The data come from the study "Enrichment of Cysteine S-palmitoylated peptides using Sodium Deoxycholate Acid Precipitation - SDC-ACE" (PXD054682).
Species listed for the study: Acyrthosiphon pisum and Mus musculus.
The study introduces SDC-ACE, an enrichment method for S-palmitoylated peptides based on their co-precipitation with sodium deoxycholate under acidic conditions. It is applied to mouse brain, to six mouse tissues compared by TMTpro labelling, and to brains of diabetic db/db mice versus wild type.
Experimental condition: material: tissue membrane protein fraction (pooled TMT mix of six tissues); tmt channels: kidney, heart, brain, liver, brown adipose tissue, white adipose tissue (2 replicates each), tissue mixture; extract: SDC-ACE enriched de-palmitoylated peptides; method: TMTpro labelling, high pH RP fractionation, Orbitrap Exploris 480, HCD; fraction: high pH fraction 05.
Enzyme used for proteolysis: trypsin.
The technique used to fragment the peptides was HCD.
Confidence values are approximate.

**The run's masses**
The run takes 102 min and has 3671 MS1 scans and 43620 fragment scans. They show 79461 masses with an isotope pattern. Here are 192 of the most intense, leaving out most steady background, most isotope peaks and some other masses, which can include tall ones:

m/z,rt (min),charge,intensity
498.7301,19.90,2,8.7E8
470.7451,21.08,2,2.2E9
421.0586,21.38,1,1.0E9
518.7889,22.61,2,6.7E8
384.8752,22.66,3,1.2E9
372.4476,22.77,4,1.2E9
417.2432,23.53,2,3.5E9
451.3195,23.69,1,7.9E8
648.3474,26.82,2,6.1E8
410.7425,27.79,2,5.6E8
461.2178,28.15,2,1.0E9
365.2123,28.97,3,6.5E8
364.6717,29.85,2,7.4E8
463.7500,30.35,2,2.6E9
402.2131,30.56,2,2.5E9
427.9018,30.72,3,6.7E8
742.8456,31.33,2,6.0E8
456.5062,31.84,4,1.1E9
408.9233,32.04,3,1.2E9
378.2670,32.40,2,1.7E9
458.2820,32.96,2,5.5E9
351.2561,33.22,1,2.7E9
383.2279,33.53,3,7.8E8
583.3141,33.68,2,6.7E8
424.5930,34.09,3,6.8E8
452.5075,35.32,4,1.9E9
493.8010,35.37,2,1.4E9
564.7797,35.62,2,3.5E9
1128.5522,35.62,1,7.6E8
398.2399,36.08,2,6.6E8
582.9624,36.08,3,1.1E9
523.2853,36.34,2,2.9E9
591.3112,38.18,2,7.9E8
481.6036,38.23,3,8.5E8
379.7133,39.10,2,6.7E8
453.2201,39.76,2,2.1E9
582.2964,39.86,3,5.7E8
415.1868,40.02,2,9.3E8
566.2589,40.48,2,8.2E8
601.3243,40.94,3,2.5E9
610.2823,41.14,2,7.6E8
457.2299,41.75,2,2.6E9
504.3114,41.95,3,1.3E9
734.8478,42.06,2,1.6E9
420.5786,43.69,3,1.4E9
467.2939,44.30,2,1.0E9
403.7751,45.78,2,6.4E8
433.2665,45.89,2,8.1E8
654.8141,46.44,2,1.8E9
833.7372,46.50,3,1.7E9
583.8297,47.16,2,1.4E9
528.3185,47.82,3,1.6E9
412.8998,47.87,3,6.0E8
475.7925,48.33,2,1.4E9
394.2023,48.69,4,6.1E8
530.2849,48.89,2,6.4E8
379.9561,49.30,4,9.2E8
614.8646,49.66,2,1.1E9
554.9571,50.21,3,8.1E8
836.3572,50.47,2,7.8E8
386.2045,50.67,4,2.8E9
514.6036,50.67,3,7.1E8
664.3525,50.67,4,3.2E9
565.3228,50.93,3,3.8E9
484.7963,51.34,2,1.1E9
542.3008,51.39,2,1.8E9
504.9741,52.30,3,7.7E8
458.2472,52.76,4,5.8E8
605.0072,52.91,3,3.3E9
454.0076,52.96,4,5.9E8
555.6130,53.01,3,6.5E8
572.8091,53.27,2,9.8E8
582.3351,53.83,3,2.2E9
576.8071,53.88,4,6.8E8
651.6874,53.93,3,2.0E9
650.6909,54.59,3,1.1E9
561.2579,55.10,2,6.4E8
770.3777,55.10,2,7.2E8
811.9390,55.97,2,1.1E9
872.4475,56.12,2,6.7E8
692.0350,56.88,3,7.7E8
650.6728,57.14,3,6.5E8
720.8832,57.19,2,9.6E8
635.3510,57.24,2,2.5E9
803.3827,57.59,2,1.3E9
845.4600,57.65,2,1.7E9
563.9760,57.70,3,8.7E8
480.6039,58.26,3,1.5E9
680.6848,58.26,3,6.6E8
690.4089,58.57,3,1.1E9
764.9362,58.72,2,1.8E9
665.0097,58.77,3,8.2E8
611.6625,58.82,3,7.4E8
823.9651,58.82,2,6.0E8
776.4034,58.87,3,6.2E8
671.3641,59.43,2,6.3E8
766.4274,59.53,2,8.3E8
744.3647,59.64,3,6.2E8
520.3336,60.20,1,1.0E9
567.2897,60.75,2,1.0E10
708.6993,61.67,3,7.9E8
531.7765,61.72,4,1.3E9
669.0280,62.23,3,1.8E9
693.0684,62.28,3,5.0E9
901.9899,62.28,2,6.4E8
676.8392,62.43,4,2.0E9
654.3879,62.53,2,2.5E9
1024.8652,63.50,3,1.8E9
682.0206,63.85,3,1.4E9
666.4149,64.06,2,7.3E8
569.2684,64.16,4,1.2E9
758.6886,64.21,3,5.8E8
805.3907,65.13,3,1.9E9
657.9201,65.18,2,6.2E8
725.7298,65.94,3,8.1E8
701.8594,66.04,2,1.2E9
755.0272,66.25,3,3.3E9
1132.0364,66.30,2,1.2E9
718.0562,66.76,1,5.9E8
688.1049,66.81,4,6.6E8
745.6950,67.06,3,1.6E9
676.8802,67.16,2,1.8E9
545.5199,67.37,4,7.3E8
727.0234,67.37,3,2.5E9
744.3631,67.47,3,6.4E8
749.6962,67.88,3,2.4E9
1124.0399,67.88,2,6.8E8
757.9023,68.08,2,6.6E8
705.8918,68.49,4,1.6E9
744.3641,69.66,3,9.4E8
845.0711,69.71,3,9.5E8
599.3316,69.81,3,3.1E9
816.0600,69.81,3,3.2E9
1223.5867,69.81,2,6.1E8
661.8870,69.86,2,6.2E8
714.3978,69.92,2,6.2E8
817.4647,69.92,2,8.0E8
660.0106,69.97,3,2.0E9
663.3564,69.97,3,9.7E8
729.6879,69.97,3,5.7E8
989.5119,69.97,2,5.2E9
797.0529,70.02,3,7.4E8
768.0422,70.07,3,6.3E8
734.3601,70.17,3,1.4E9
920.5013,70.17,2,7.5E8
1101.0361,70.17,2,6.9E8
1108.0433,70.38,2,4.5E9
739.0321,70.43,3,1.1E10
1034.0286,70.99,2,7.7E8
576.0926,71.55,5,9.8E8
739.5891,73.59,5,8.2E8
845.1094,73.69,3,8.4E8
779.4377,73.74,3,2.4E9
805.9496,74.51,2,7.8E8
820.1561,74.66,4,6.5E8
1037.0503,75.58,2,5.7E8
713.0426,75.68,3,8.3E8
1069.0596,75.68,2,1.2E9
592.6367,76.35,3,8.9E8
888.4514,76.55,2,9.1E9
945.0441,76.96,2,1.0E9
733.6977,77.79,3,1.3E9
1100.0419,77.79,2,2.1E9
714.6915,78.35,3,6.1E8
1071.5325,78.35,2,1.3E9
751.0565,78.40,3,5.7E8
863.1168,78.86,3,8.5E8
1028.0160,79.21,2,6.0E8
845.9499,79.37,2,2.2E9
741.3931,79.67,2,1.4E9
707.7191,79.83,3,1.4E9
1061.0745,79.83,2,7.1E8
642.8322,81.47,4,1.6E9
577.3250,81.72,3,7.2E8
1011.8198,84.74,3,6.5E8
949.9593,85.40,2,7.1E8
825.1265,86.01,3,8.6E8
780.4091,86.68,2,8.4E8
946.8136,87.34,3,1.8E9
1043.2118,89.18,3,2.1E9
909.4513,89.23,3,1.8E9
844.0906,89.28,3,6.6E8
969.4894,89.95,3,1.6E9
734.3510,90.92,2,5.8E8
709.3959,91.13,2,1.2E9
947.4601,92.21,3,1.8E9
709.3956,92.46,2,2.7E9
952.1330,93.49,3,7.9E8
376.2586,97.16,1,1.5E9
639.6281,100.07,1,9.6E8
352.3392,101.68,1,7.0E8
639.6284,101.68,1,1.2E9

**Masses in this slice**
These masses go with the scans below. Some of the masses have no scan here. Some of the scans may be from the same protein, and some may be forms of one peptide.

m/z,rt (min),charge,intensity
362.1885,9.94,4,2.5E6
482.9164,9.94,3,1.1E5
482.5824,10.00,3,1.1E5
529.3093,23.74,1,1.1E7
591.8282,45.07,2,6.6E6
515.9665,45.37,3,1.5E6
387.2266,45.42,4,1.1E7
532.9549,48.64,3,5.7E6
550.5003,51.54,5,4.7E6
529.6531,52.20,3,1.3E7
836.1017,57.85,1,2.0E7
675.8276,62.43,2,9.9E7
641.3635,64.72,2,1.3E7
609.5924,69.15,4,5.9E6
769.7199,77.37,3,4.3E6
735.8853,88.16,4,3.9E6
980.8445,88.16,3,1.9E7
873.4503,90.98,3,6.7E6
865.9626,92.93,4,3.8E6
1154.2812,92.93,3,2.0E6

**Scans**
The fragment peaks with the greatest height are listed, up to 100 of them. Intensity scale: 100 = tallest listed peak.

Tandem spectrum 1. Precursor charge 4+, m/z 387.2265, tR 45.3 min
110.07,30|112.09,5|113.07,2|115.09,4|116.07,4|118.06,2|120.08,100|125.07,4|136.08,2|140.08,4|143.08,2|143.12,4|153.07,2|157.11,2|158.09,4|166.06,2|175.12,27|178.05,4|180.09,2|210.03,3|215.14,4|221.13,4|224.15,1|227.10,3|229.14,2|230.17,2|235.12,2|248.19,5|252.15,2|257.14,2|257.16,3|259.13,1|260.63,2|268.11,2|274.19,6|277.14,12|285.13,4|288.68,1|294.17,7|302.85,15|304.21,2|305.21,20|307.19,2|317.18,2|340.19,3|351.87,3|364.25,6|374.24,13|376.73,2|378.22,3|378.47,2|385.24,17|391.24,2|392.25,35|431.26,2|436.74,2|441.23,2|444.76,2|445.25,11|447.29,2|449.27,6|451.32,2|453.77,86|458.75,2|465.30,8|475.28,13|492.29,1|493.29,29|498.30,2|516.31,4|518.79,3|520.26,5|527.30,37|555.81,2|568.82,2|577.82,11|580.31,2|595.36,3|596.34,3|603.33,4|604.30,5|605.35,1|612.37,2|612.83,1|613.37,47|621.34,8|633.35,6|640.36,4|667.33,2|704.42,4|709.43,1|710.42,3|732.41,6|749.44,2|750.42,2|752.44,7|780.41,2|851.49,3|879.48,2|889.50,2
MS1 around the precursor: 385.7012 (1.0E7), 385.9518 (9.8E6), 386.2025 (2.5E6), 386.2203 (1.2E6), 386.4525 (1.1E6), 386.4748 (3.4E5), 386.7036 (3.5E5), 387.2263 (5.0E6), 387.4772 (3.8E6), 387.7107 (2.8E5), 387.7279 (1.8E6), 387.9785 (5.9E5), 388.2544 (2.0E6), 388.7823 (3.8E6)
Peak identities: 120.08 (immonium F) | 453.77 (y7++) | 613.37 (y5) | 527.30 (y8++) | 392.25 (b1) | 110.07 (immonium H) | 493.29 (b2) | 175.12 (y1) | 305.21 (intact tag) | 385.24 (y6++) | 302.85 (y7+++) | 475.28 (b2-H2O) | 577.82 (y9++) | 445.25 (y7-NH3++) | 465.30 (a2) | 294.17 (internal HR) | 752.44 (y6-NH3) | 364.25 (a1) | 274.19 (y2) | 112.09 (immonium R-NH3) | 520.26 (internal HRPE) | 516.31 (y4) | 285.13 (internal FH) | 158.09 (y1-NH3) | 640.36 (b3) | 596.34 (y5-NH3) | 227.10 (internal PE) | 340.19 (internal PEL) | 518.79 (y8-NH3++) | 351.87 (y8+++) | 257.16 (y6+++) | 595.36 (y5-H2O) | 307.19 (y5++) | 498.30 (y4-H2O) | 612.37 (a3) | 580.31 (b7++) | 458.75 (b5-NH3++) | 157.11 (y1-H2O) | 889.50 (y7-NH3) | 444.76 (y7-H2O++) | 568.82 (y9-H2O++) | 376.73 (y6-NH3++) | 441.23 (internal FHR) | 257.14 (internal FH-CO)
Possible peptides:
* (tmtpro)-STFHRPELVR, high

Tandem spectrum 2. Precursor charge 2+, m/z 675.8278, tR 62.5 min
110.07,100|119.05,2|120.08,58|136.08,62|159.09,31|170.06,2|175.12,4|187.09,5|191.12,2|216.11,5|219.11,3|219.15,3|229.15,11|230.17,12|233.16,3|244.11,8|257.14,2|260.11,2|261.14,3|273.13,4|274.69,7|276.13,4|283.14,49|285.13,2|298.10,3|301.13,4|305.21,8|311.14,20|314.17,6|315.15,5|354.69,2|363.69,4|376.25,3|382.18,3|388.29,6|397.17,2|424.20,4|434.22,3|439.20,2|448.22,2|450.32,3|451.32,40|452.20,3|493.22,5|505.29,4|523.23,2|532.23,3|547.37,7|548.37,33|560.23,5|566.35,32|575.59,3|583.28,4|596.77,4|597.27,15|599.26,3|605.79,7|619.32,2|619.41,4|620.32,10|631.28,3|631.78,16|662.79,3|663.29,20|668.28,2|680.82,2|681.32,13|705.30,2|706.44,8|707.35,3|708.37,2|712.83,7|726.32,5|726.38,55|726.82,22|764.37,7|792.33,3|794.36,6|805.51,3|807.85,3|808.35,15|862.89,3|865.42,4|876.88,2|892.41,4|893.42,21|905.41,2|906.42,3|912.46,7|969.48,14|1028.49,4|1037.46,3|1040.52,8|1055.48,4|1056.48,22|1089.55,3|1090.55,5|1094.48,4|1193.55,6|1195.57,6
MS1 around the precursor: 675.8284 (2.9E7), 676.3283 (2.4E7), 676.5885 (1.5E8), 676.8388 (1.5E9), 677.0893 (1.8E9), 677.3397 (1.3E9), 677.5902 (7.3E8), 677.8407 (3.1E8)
Peak identities: 136.08 (immonium Y) | 120.08 (immonium F) | 726.38 (y3) | 283.14 (a2) | 451.32 (y1) | 566.35 (y2) | 159.09 (immonium W) | 311.14 (b2) | 969.48 (y5) | 305.21 (intact tag) | 1040.52 (y6) | 912.46 (y4) | 315.15 (internal AGW) | 276.13 (internal FAG) | 382.18 (b3) | 448.22 (y4-NH3++) | 439.20 (b4) | 708.37 (y3-H2O)
Possible peptides:
* YFAGWC(cam)DK(tmtpro), high

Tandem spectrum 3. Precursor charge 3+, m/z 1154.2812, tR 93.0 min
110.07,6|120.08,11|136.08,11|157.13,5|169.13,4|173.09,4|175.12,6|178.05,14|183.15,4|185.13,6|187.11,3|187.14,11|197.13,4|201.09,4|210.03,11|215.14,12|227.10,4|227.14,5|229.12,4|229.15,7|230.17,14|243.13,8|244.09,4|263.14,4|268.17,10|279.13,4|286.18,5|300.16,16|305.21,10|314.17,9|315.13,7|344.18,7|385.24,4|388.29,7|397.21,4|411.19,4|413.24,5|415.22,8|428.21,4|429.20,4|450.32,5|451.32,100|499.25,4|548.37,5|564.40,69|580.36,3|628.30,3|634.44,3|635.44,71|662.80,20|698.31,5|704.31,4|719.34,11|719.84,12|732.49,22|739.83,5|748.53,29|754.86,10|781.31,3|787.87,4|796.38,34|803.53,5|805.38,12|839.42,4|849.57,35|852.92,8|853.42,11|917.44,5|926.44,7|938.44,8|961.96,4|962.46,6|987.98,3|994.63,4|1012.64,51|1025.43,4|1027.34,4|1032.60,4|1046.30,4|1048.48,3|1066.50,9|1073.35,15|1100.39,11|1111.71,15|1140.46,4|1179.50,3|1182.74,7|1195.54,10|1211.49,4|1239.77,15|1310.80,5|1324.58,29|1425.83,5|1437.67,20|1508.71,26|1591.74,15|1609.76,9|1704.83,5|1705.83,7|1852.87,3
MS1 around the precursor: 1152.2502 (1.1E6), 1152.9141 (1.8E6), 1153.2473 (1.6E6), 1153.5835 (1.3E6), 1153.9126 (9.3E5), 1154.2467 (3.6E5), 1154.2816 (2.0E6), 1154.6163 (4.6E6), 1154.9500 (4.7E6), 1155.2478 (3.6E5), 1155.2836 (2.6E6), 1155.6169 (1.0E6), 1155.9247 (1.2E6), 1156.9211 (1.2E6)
Peak identities: 451.32 (y1) | 635.44 (y3) | 564.40 (y2) | 1012.64 (y6) | 849.57 (y5) | 796.38 (b14-H2O++) | 748.53 (y4) | 1324.58 (b11) | 1508.71 (b13) | 662.80 (b11++) | 1437.67 (b12) | 300.16 (b3) | 1111.71 (y7) | 1239.77 (y9) | 1591.74 (b14-H2O) | 805.38 (b14++) | 215.14 (internal TI) | 719.84 (b12++ isotope) | 719.34 (b12++) | 136.08 (immonium Y) | 853.42 (b15-H2O++ isotope) | 187.14 (internal TI-CO) | 1195.54 (b10) | 268.17 (internal LAT-H2O) | 305.21 (intact tag) | 754.86 (b13++) | 1066.50 (b9) | 1609.76 (b14) | 314.17 (internal ELA) | 415.22 (internal ELAT) | 243.13 (internal EL) | 852.92 (b15-H2O++) | 938.44 (b8) | 344.18 (internal TIE) | 315.13 (internal DAGA) | 1182.74 (y8) | 926.44 (b16++) | 1705.83 (b15-H2O isotope) | 110.07 (immonium H) | 962.46 (b17++ isotope) | 185.13 (b2) | 917.44 (b16-H2O++) | 1425.83 (y11) | 1310.80 (y10) | 1704.83 (b15-H2O) | 286.18 (internal LAT) | 157.13 (a2) | 413.24 (b4) | 244.09 (internal DAG) | 201.09 (internal EA) | 994.63 (y6-H2O) | 429.20 (internal EALD) | 229.12 (internal DL) | 173.09 (internal AT) | 385.24 (a4) | 961.96 (b17++) | 197.13 (internal TI-H2O) | 263.14 (internal VY)
Possible peptides:
* LADLMEQHQEELATIEALDAGAVYTLALK(tmtpro), high

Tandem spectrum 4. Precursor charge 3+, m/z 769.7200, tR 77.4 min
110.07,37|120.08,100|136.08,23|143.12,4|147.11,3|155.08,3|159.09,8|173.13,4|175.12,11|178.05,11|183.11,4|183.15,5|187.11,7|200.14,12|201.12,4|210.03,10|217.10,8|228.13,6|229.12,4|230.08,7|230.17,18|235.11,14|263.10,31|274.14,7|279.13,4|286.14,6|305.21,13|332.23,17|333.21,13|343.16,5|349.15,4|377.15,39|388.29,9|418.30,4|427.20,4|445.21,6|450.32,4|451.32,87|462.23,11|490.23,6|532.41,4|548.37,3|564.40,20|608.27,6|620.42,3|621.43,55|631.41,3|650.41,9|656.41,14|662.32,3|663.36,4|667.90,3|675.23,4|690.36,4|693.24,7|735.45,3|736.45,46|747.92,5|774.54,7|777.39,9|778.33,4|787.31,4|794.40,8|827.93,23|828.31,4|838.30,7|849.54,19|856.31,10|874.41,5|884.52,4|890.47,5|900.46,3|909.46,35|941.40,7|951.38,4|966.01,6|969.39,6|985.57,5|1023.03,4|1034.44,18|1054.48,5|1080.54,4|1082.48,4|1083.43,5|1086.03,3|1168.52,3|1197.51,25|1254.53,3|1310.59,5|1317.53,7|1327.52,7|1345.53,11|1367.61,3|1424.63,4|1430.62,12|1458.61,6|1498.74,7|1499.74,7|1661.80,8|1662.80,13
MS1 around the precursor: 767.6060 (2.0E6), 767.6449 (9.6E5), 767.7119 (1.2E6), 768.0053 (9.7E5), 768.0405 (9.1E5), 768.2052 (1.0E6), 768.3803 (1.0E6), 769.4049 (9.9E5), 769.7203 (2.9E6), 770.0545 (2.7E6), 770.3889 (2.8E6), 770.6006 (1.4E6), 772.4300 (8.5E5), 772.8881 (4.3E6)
Peak identities: 120.08 (immonium F) | 451.32 (y1) | 621.43 (y3) | 736.45 (y4) | 377.15 (b3) | 909.46 (y12++) | 263.10 (b2) | 827.93 (y11++) | 136.08 (immonium Y) | 564.40 (y2) | 849.54 (y5) | 235.11 (a2) | 305.21 (intact tag) | 1430.62 (a11) | 200.14 (internal NL-CO) | 1345.53 (b10) | 462.23 (a4) | 230.08 (internal DN) | 1327.52 (b10-H2O) | 1317.53 (a10) | 228.13 (internal NL) | 286.14 (internal LDG) | 490.23 (b4) | 966.01 (y13++) | 1458.61 (b11) | 343.16 (internal DNL) | 747.92 (y10++) | 1023.03 (y14++) | 201.12 (internal SI) | 1080.54 (y15++) | 229.12 (internal LD) | 183.11 (internal SI-H2O) | 173.13 (internal SI-CO) | 349.15 (a3) | 667.90 (y9++) | 900.46 (y12-H2O++)
Possible peptides:
* FDNLYC(cam)C(cam)RESILDGLK(tmtpro), high

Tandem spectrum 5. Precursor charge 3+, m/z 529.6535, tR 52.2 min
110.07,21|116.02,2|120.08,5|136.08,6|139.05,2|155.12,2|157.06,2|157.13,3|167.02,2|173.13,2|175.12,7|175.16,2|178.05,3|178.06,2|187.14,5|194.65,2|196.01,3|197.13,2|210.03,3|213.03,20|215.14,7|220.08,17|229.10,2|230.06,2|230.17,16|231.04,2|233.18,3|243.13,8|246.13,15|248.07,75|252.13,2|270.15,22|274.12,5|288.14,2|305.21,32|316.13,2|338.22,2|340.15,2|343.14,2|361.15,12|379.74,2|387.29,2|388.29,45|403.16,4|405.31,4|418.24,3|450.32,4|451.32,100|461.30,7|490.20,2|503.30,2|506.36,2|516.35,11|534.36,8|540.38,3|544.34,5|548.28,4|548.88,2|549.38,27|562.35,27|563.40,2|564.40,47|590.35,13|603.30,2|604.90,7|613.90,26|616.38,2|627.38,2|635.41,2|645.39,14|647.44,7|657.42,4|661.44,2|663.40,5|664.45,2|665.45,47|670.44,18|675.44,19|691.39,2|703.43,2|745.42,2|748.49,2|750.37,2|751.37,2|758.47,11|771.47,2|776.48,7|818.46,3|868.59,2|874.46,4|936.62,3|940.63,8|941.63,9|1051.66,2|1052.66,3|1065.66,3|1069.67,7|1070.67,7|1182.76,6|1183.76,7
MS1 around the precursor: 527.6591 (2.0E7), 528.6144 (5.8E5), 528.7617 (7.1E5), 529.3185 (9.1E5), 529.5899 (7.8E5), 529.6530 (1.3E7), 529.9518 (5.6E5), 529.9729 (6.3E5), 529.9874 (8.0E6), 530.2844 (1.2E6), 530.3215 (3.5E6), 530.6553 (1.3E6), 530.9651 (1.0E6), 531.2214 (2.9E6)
Peak identities: 451.32 (y1) | 248.07 (b2) | 665.45 (y3) | 564.40 (y2) | 305.21 (intact tag) | 562.35 (internal EK(tmtpro)) | 549.38 (y4++) | 613.90 (y5++) | 675.44 (internal LEK(tmtpro)) | 670.44 (y6++) | 220.08 (a2) | 246.13 (internal C(cam)L-CO) | 645.39 (internal EK(tmtpro)T-H2O) | 361.15 (b3) | 516.35 (internal K(tmtpro)T-H2O) | 534.36 (internal K(tmtpro)T) | 243.13 (internal LE) | 647.44 (y3-H2O) | 604.90 (y5-H2O++) | 776.48 (internal LEK(tmtpro)T) | 215.14 (internal TL) | 274.12 (internal C(cam)L) | 663.40 (internal EK(tmtpro)T) | 187.14 (internal TL-CO) | 544.34 (internal EK(tmtpro)-H2O) | 657.42 (internal LEK(tmtpro)-H2O) | 403.16 (internal C(cam)LE) | 540.38 (y4-H2O++) | 661.44 (y6-H2O++) | 490.20 (b4) | 343.14 (b3-H2O) | 506.36 (internal K(tmtpro)T-CO) | 197.13 (internal TL-H2O) | 230.06 (b2-H2O)
Possible peptides:
* SC(cam)LEK(tmtpro)TLK(tmtpro), high

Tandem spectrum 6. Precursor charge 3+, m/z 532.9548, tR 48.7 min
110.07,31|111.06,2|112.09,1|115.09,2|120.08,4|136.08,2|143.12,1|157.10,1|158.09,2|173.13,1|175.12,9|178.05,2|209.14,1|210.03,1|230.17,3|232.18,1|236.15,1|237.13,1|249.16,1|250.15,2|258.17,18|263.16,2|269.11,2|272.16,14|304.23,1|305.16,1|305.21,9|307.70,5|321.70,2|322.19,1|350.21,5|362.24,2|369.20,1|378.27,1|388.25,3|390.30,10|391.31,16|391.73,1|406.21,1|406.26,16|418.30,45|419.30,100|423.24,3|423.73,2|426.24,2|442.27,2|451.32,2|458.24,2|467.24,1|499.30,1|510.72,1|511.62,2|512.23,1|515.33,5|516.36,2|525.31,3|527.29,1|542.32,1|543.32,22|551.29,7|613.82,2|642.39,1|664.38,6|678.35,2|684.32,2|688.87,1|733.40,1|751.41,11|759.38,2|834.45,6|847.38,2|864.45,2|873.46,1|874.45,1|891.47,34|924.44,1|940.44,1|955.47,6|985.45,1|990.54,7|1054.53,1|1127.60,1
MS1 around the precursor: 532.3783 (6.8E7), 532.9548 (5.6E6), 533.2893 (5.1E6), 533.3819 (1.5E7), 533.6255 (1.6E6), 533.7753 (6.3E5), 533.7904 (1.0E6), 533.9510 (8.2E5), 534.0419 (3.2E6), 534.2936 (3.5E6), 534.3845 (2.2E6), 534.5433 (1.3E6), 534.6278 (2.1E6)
Peak identities: 891.47 (y8-CH4SO) | 110.07 (immonium H) | 543.32 (b2) | 406.26 (b1) | 272.16 (b2++) | 751.41 (y6) | 305.21 (intact tag) | 175.12 (y1) | 990.54 (y9-CH4SO) | 551.29 (y4) | 664.38 (y5) | 834.45 (y7-CH4SO) | 955.47 (y8) | 350.21 (b4++) | 515.33 (a2) | 120.08 (immonium F) | 423.24 (y3) | 525.31 (b2-H2O) | 158.09 (y1-NH3) | 423.73 (b5++) | 458.24 (b6-H2O++) | 263.16 (b2-H2O++) | 511.62 (prec-CH4SO+++) | 321.70 (b3++) | 378.27 (a1) | 322.19 (y2) | 642.39 (b3) | 1127.60 (y10-CH4SO) | 305.16 (y2-NH3) | 1054.53 (y9) | 406.21 (y3-NH3) | 733.40 (y6-H2O) | 112.09 (immonium R-NH3) | 467.24 (b6++)
Possible peptides:
* (tmtpro)-THVGM(ox)SIQTFR, high

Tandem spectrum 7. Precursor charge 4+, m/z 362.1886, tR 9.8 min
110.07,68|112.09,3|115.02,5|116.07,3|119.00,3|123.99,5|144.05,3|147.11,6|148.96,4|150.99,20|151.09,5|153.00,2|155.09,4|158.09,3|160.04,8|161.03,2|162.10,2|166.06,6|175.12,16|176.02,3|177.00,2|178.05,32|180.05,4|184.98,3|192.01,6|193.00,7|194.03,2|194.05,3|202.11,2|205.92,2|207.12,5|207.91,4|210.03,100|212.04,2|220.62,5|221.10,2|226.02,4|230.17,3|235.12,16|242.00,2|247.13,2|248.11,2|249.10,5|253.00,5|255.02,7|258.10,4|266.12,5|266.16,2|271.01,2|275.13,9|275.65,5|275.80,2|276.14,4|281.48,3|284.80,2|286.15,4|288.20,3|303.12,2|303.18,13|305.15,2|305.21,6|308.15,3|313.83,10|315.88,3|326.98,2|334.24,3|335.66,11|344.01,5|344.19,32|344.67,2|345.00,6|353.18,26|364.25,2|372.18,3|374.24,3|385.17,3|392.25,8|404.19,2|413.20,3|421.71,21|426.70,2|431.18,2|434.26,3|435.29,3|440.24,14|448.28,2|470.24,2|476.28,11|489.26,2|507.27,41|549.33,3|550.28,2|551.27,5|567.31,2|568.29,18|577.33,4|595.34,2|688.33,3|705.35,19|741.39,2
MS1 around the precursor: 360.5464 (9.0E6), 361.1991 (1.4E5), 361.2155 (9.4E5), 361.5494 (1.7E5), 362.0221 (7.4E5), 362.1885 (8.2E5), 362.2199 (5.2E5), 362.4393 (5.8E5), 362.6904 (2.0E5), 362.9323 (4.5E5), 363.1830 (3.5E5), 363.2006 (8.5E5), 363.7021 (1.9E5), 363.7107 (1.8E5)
Peak identities: 110.07 (immonium H) | 507.27 (b2) | 353.18 (y5++) | 421.71 (y6++) | 705.35 (y5) | 568.29 (y4) | 175.12 (y1) | 440.24 (y3) | 303.18 (y2) | 313.83 (y7+++) | 392.25 (b1) | 305.21 (intact tag) | 220.62 (y3++) | 551.27 (y4-NH3) | 286.15 (y2-NH3) | 276.14 (y4-NH3++) | 281.48 (y6+++) | 112.09 (immonium R-NH3) | 688.33 (y5-NH3) | 158.09 (y1-NH3) | 413.20 (y6-NH3++) | 372.18 (internal PHH) | 550.28 (y4-H2O) | 741.39 (b4) | 344.67 (y5-NH3++) | 489.26 (b2-H2O) | 364.25 (a1) | 470.24 (y7++)
Possible peptides:
* (tmtpro)-SDPHHQHQR, high

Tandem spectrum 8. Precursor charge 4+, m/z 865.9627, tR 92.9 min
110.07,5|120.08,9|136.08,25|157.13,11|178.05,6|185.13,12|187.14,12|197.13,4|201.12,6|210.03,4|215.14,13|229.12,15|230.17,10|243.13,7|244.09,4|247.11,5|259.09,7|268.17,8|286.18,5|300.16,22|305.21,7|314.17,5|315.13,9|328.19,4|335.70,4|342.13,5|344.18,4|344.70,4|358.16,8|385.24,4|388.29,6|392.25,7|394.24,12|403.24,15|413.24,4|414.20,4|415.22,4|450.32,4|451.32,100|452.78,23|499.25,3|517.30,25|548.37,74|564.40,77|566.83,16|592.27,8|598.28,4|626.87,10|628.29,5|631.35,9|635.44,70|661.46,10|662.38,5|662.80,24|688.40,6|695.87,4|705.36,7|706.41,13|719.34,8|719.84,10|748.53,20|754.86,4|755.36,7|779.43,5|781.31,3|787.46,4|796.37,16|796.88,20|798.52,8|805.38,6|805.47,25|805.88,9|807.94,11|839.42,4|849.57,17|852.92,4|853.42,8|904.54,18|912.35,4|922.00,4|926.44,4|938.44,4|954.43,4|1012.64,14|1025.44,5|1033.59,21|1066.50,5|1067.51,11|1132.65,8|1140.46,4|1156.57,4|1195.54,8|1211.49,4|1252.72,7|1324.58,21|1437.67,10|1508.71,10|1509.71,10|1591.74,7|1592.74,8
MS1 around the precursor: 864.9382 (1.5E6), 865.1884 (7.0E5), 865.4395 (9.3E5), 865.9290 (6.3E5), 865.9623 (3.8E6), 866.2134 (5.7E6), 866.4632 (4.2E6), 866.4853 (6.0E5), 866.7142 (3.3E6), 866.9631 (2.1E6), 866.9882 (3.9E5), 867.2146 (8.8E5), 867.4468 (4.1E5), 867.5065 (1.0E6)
Same neutral mass as scan 3, at another charge and at about the same time. The peaks in common include that scan's b14++, b16++, y1, y2, y3, y4, y5 and y6.
Peak identities: 451.32 (y1) | 564.40 (y2) | 635.44 (y3) | 136.08 (immonium Y) | 805.47 (y13++) | 662.80 (b11++) | 300.16 (b3) | 1324.58 (b11) | 748.53 (y4) | 796.88 (b14-H2O++ isotope) | 849.57 (y5) | 796.37 (b14-H2O++) | 229.12 (internal DL) | 1012.64 (y6) | 215.14 (internal TI) | 187.14 (internal TI-CO) | 185.13 (b2) | 1067.51 (b19-NH3++) | 157.13 (a2) | 1437.67 (b12) | 1509.71 (b13 isotope) | 719.84 (b12++ isotope) | 1508.71 (b13) | 805.88 (b14++ isotope) | 315.13 (internal DAGA) | 1195.54 (b10) | 1592.74 (b14-H2O isotope) | 268.17 (internal LAT-H2O) | 719.34 (b12++) | 305.21 (intact tag) | 243.13 (internal EL) | 259.09 (internal EE) | 755.36 (b13++ isotope) | 1591.74 (b14-H2O) | 805.38 (b14++) | 201.12 (internal DL-CO) | 286.18 (internal LAT) | 314.17 (internal ELA) | 1066.50 (b9) | 110.07 (immonium H) | 344.18 (internal TIE) | 413.24 (b4) | 754.86 (b13++) | 244.09 (internal DAG) | 926.44 (b16++) | 385.24 (a4) | 415.22 (internal ELAT) | 598.28 (b10++) | 938.44 (b8) | 852.92 (b15-H2O++) | 197.13 (internal TI-H2O)
Possible peptides:
* LADLMEQHQEELATIEALDAGAVYTLALK(tmtpro), high

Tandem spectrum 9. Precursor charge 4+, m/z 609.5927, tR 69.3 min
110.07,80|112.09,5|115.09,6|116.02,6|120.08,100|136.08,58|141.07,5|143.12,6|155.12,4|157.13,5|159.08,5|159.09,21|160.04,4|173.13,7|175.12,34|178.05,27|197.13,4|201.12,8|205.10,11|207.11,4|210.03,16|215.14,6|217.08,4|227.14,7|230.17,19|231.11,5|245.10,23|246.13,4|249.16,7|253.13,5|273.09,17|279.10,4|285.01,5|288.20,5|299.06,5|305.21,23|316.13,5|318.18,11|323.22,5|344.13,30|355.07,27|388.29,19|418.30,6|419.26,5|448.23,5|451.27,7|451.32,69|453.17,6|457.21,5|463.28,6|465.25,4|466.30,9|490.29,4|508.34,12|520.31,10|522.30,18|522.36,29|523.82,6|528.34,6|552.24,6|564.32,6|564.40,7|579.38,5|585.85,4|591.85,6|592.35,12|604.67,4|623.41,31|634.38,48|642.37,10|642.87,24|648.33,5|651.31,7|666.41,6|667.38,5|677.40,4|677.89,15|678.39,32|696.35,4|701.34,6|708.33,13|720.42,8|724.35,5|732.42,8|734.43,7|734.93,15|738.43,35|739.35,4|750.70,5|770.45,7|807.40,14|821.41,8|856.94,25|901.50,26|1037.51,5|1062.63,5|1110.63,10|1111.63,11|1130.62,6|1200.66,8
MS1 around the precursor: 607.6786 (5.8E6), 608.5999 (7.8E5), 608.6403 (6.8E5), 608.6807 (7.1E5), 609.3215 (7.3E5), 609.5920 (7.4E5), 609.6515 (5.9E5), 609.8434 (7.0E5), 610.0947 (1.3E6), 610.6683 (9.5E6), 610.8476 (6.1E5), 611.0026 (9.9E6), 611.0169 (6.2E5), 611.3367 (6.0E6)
Peak identities: 120.08 (immonium F) | 110.07 (immonium H) | 451.32 (y1) | 634.38 (y6++) | 305.21 (intact tag) | 807.40 (b8) | 708.33 (b7) | 508.34 (y2) | 651.31 (b6) | 528.34 (y4++) | 552.24 (b5) | 453.17 (b4) | 1037.51 (b10-H2O) | 159.08 (a2) | 465.25 (internal HEVV) | 585.85 (y5++)
Possible peptides:
* EGHEVVGVFTIPDK(tmtpro)DGK(tmtpro), high

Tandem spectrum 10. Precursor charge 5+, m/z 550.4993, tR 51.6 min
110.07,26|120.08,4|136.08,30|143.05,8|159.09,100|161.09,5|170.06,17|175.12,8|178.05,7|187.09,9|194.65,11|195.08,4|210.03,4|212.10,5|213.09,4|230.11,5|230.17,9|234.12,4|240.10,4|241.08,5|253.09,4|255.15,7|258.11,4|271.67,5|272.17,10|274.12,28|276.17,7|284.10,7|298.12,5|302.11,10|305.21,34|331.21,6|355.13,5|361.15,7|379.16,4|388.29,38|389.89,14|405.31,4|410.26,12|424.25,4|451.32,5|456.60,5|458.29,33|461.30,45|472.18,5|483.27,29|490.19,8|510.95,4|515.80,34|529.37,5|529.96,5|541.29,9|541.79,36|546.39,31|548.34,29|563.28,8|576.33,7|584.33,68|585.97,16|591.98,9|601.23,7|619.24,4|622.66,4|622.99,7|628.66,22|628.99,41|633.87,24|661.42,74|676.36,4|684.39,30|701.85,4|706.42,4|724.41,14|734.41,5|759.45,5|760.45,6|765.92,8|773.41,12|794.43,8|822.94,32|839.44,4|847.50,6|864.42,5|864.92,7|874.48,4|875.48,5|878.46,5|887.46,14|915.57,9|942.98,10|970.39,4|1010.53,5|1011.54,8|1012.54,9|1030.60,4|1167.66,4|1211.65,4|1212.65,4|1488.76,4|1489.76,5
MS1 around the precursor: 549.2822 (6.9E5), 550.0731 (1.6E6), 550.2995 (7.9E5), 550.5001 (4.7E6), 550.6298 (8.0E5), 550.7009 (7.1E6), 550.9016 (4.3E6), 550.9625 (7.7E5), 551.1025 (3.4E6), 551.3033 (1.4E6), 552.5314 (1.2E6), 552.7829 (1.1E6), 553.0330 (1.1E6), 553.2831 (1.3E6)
Peak identities: 159.09 (immonium W) | 661.42 (b3) | 584.33 (y7++) | 305.21 (intact tag) | 515.80 (y6++) | 458.29 (y5++) | 822.94 (y12++) | 546.39 (b2) | 684.39 (y9++) | 136.08 (immonium Y) | 483.27 (y4) | 548.34 (internal K(tmtpro)D) | 274.12 (internal DW-CO) | 110.07 (immonium H) | 633.87 (y8++) | 887.46 (y13++) | 389.89 (y7+++) | 302.11 (internal DW) | 942.98 (y14-NH3++) | 272.17 (y2) | 915.57 (y5) | 591.98 (y13+++) | 794.43 (y11++) | 175.12 (y1) | 765.92 (y10++) | 255.15 (y2-NH3) | 331.21 (b3++) | 847.50 (b4) | 212.10 (internal PN) | 734.41 (internal K(tmtpro)DW) | 230.11 (internal QE-CO) | 878.46 (y13-H2O++) | 456.60 (y9+++) | 529.37 (b2-NH3) | 529.96 (y11+++) | 510.95 (y10+++) | 240.10 (internal QE-H2O) | 424.25 (b4++) | 379.16 (internal GGYT) | 253.09 (internal HD) | 258.11 (internal QE) | 1030.60 (y6) | 1167.66 (y7)
Possible peptides:
* LK(tmtpro)DWQEGGYTVHDK(tmtpro)PNPR, high

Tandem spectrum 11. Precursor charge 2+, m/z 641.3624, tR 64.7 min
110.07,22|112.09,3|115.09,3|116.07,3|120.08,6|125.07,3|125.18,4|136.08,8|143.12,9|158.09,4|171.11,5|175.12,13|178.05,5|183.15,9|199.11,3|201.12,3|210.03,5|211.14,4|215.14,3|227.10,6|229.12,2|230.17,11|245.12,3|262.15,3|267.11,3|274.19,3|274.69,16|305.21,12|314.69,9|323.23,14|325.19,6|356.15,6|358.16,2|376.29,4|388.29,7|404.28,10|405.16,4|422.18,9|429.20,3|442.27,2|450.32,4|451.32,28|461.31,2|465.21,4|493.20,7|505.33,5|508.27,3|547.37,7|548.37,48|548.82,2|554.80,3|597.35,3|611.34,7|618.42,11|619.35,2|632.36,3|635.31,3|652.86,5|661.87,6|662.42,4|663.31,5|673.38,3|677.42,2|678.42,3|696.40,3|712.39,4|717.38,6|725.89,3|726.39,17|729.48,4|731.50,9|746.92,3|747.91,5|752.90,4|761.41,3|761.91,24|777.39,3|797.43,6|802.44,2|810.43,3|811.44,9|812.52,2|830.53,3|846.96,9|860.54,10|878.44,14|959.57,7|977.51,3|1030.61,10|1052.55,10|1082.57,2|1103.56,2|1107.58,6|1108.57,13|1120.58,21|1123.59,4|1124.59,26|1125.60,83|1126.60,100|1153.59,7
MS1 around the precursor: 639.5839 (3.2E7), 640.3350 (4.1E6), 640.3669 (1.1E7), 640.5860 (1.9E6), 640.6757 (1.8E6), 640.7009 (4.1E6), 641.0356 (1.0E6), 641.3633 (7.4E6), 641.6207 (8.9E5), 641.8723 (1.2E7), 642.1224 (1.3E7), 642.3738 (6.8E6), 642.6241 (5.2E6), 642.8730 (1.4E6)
Peak identities: 878.44 (y7) | 175.12 (y1) | 305.21 (intact tag) | 618.42 (b3) | 404.28 (b1) | 860.54 (b5) | 422.18 (y3) | 731.50 (b4) | 505.33 (b2) | 376.29 (a1) | 158.09 (y1-NH3) | 405.16 (y3-NH3) | 777.39 (y6) | 632.36 (prec-H2O++) | 245.12 (y2-NH3) | 262.15 (y2) | 267.11 (y4-H2O++) | 112.09 (immonium R-NH3)
Possible peptides:
* (tmtpro)-VTLLEC(cam)SR, fairly high

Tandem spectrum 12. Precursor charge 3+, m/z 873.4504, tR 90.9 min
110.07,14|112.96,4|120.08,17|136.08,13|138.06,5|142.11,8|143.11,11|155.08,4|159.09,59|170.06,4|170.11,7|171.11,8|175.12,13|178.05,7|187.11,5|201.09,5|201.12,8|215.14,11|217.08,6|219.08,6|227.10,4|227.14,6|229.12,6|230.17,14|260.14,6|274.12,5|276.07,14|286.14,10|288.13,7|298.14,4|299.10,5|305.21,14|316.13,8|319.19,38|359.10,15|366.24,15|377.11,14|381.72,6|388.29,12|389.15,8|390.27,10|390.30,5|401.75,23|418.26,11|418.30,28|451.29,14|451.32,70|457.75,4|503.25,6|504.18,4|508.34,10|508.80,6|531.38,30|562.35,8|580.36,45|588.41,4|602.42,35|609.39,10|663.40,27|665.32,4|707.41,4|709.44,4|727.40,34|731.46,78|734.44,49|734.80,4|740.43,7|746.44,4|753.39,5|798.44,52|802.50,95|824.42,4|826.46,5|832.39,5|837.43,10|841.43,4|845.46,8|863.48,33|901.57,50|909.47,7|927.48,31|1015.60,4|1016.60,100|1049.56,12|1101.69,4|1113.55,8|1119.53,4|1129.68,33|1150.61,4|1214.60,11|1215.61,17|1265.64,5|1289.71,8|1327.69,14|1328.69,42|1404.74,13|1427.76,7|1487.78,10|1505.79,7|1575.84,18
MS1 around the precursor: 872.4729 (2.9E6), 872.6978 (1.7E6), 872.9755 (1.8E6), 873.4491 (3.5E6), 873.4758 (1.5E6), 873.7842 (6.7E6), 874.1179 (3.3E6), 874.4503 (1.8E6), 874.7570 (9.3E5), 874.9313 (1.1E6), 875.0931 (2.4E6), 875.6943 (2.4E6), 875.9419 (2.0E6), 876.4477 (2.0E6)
Peak identities: 1016.60 (b7) | 802.50 (b5) | 731.46 (b4) | 451.32 (y1) | 159.09 (immonium W) | 798.44 (y4) | 901.57 (b6) | 734.44 (y4-CH4SO) | 580.36 (y2) | 602.42 (b3) | 727.40 (y3) | 1129.68 (b8) | 863.48 (y5-CH4SO) | 927.48 (y5) | 531.38 (b2) | 418.30 (b1) | 663.40 (y3-CH4SO) | 359.10 (internal C(cam)DT-H2O) | 377.11 (internal C(cam)DT) | 305.21 (intact tag) | 276.07 (internal C(cam)D) | 1404.74 (b10) | 1049.56 (y6-CH4SO) | 1214.60 (y7) | 286.14 (internal AVD) | 1487.78 (b11-H2O) | 201.12 (internal DL-CO) | 389.15 (internal DLC(cam)) | 1113.55 (y6) | 316.13 (internal WE) | 1289.71 (b9) | 562.35 (y2-H2O) | 288.13 (internal TW) | 1505.79 (b11) | 909.47 (y5-H2O) | 217.08 (internal DT) | 229.12 (internal DL) | 260.14 (internal TW-CO) | 219.08 (internal AM(ox)) | 1265.64 (y8-CH4SO) | 274.12 (internal LC(cam)) | 390.30 (a1) | 201.09 (internal AE) | 504.18 (internal DLC(cam)D) | 1101.69 (a8) | 665.32 (y8++) | 1150.61 (y7-CH4SO)
Possible peptides:
* (tmtpro)-LLAEAVDLC(cam)DTWEAM(ox)EK(tmtpro), high

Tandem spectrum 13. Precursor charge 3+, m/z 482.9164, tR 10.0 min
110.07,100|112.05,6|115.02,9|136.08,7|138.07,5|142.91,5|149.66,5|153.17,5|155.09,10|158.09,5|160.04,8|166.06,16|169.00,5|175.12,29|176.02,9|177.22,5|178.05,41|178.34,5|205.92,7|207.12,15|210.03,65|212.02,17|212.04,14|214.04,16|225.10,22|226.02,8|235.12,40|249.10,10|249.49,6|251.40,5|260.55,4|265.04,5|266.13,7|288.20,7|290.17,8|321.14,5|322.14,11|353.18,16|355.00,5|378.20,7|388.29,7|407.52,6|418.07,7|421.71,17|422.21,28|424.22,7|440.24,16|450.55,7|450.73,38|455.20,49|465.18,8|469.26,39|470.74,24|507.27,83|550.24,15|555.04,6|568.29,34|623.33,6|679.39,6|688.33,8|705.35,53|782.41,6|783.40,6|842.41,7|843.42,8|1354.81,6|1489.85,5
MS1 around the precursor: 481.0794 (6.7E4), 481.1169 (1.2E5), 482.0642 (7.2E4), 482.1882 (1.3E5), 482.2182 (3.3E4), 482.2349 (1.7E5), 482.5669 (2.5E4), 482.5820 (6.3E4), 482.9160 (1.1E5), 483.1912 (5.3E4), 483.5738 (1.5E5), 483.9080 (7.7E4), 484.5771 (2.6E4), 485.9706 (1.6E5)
Peak identities: 110.07 (immonium H) | 507.27 (b2) | 705.35 (y5) | 568.29 (y4) | 175.12 (y1) | 422.21 (y6++ isotope) | 421.71 (y6++) | 353.18 (y5++) | 440.24 (y3) | 843.42 (y6 isotope) | 688.33 (y5-NH3) | 842.41 (y6) | 158.09 (y1-NH3)
Possible peptides:
* (tmtpro)-SDPHHQHQR selected as M+1, high

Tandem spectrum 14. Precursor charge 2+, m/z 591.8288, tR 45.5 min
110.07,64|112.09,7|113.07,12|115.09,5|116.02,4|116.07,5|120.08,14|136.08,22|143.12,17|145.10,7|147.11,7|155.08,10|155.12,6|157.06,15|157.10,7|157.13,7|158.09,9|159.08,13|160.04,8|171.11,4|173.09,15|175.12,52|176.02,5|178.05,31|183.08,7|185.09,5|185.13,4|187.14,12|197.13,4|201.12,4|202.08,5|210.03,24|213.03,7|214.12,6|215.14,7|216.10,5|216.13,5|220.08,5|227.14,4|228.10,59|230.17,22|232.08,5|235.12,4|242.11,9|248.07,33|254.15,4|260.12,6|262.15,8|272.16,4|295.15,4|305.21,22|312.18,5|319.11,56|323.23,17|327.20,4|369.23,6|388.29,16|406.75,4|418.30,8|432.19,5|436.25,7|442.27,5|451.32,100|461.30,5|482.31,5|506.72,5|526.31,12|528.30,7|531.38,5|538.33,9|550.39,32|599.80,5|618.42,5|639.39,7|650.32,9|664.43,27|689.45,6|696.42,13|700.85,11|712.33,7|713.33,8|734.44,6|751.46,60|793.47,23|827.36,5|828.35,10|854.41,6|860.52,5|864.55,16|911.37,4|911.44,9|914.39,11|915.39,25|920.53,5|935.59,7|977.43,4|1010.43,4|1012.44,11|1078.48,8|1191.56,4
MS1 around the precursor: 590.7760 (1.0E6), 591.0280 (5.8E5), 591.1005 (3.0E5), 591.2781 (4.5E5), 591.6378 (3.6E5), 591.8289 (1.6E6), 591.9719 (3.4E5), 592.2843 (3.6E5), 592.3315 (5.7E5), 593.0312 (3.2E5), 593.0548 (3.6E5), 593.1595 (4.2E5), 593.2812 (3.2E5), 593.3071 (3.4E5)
Peak identities: 451.32 (y1) | 751.46 (y4) | 319.11 (b3) | 248.07 (b2) | 550.39 (y2) | 664.43 (y3) | 305.21 (intact tag) | 864.55 (y5) | 935.59 (y6) | 734.44 (y4-NH3) | 220.08 (a2) | 432.19 (b4) | 254.15 (internal ALS-H2O) | 272.16 (internal ALS)
Possible peptides:
* SC(cam)ALSNVK(tmtpro), high

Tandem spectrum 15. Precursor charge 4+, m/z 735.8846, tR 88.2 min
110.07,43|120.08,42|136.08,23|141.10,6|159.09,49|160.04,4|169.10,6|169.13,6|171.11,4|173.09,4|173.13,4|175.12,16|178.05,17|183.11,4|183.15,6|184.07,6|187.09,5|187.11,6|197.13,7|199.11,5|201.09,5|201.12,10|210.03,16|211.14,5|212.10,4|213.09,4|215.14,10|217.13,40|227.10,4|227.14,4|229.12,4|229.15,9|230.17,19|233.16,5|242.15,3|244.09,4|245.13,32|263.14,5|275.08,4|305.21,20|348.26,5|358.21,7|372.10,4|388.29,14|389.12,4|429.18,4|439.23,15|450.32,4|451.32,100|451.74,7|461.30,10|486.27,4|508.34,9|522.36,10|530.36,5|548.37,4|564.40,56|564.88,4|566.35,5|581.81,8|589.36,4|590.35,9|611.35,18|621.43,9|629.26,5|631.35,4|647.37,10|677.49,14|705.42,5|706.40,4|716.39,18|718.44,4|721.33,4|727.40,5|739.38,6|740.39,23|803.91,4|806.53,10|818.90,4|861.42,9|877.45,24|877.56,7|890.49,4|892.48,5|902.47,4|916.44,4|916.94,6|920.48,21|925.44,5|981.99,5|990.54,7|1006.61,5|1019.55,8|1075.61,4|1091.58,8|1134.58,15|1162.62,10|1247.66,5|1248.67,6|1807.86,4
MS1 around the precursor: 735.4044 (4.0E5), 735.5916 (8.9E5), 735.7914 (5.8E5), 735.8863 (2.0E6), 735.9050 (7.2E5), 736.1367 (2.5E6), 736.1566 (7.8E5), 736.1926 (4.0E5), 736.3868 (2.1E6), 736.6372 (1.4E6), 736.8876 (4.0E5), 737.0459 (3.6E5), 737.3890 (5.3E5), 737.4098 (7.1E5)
Peak identities: 451.32 (y1) | 564.40 (y2) | 159.09 (immonium W) | 920.48 (b6) | 305.21 (intact tag) | 716.39 (b5-H2O) | 1134.58 (b8) | 677.49 (y3) | 806.53 (y4) | 647.37 (b4) | 461.30 (b2) | 590.35 (b3) | 1019.55 (b7) | 877.56 (y5) | 1248.67 (b9 isotope) | 1247.66 (b9) | 892.48 (a6) | 629.26 (internal PAMEAE) | 1006.61 (y6) | 389.12 (internal C(cam)NN) | 429.18 (internal PAME) | 902.47 (b6-H2O)
Possible peptides:
* (tmtpro)-GVEGSWVDIC(cam)NNPAMEAEILK(tmtpro), high

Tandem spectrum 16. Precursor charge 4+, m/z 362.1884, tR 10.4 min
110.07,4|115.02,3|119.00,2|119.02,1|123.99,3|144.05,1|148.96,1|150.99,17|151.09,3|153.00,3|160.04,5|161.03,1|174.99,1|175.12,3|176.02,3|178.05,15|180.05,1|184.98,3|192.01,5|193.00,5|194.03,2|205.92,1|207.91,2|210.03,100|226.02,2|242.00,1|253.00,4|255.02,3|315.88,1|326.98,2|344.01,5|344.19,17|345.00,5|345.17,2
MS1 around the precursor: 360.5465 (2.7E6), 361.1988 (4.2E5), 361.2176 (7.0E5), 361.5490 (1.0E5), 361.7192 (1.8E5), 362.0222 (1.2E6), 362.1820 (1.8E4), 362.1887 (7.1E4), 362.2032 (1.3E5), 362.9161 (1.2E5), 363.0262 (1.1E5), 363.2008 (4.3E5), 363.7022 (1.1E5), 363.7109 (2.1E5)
Peak identities: 110.07 (immonium H) | 175.12 (y1)
Possible peptides:
* (tmtpro)-SDPHHQHQR, low

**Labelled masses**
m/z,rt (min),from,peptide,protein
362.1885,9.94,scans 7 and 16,(tmtpro)-SDPHHQHQR,Ahcyl2
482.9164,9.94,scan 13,(tmtpro)-SDPHHQHQR selected as M+1,Ahcyl2
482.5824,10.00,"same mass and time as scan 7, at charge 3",(tmtpro)-SDPHHQHQR,Ahcyl2
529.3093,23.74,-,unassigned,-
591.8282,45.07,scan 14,SC(cam)ALSNVK(tmtpro),Aldh1l1
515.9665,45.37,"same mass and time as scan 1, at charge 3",(tmtpro)-STFHRPELVR,Akr1c14
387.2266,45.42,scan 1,(tmtpro)-STFHRPELVR,Akr1c14
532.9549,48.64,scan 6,(tmtpro)-THVGM(ox)SIQTFR,Aldh1l1
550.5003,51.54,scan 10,LK(tmtpro)DWQEGGYTVHDK(tmtpro)PNPR,Acsl4
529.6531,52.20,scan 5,SC(cam)LEK(tmtpro)TLK(tmtpro),Akr1c14
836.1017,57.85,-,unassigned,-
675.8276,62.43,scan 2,YFAGWC(cam)DK(tmtpro),Aldh1l1 (or a close relative)
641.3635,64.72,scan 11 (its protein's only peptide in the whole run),(tmtpro)-VTLLEC(cam)SR,Pdzd8 (rests on one peptide)
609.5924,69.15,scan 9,EGHEVVGVFTIPDK(tmtpro)DGK(tmtpro),Aldh1l1
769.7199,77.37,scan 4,FDNLYC(cam)C(cam)RESILDGLK(tmtpro),Ahcyl2 (or a close relative)
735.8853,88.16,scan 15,(tmtpro)-GVEGSWVDIC(cam)NNPAMEAEILK(tmtpro),Acsl4
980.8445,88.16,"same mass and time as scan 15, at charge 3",(tmtpro)-GVEGSWVDIC(cam)NNPAMEAEILK(tmtpro),Acsl4
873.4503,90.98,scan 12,(tmtpro)-LLAEAVDLC(cam)DTWEAM(ox)EK(tmtpro),Akr1c14
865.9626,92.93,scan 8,LADLMEQHQEELATIEALDAGAVYTLALK(tmtpro),Aldh1l1
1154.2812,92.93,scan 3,LADLMEQHQEELATIEALDAGAVYTLALK(tmtpro),Aldh1l1

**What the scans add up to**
- Scans 1, 5 and 12: 3 peptides of 3-alpha-hydroxysteroid dehydrogenase type 1 (Akr1c14, Q91WT7). These scans cover residues 87-104 and 137-153 of its 323 residues.
- Scans 2, 3, 6, 8, 9 and 14: 5 peptides of Cytosolic 10-formyltetrahydrofolate dehydrogenase (Aldh1l1, Q8R0Y6). These scans cover residues 22-38, 492-539 and 661-668 of its 902 residues. 1 of the peptides could also come from a close relative.
- Scans 4, 7 and 13: 2 peptides of Putative adenosylhomocysteinase 3 (Ahcyl2, Q68FL4). These scans cover residues 91-99 and 370-385 of its 613 residues. 1 of the peptides could also come from a close relative. Scan 16 may belong here too.
- Scans 10 and 15: 2 peptides of Long-chain-fatty-acid--CoA ligase 4 (Acsl4, Q9QUJ7). These scans cover residues 499-516 and 631-651 of its 711 residues.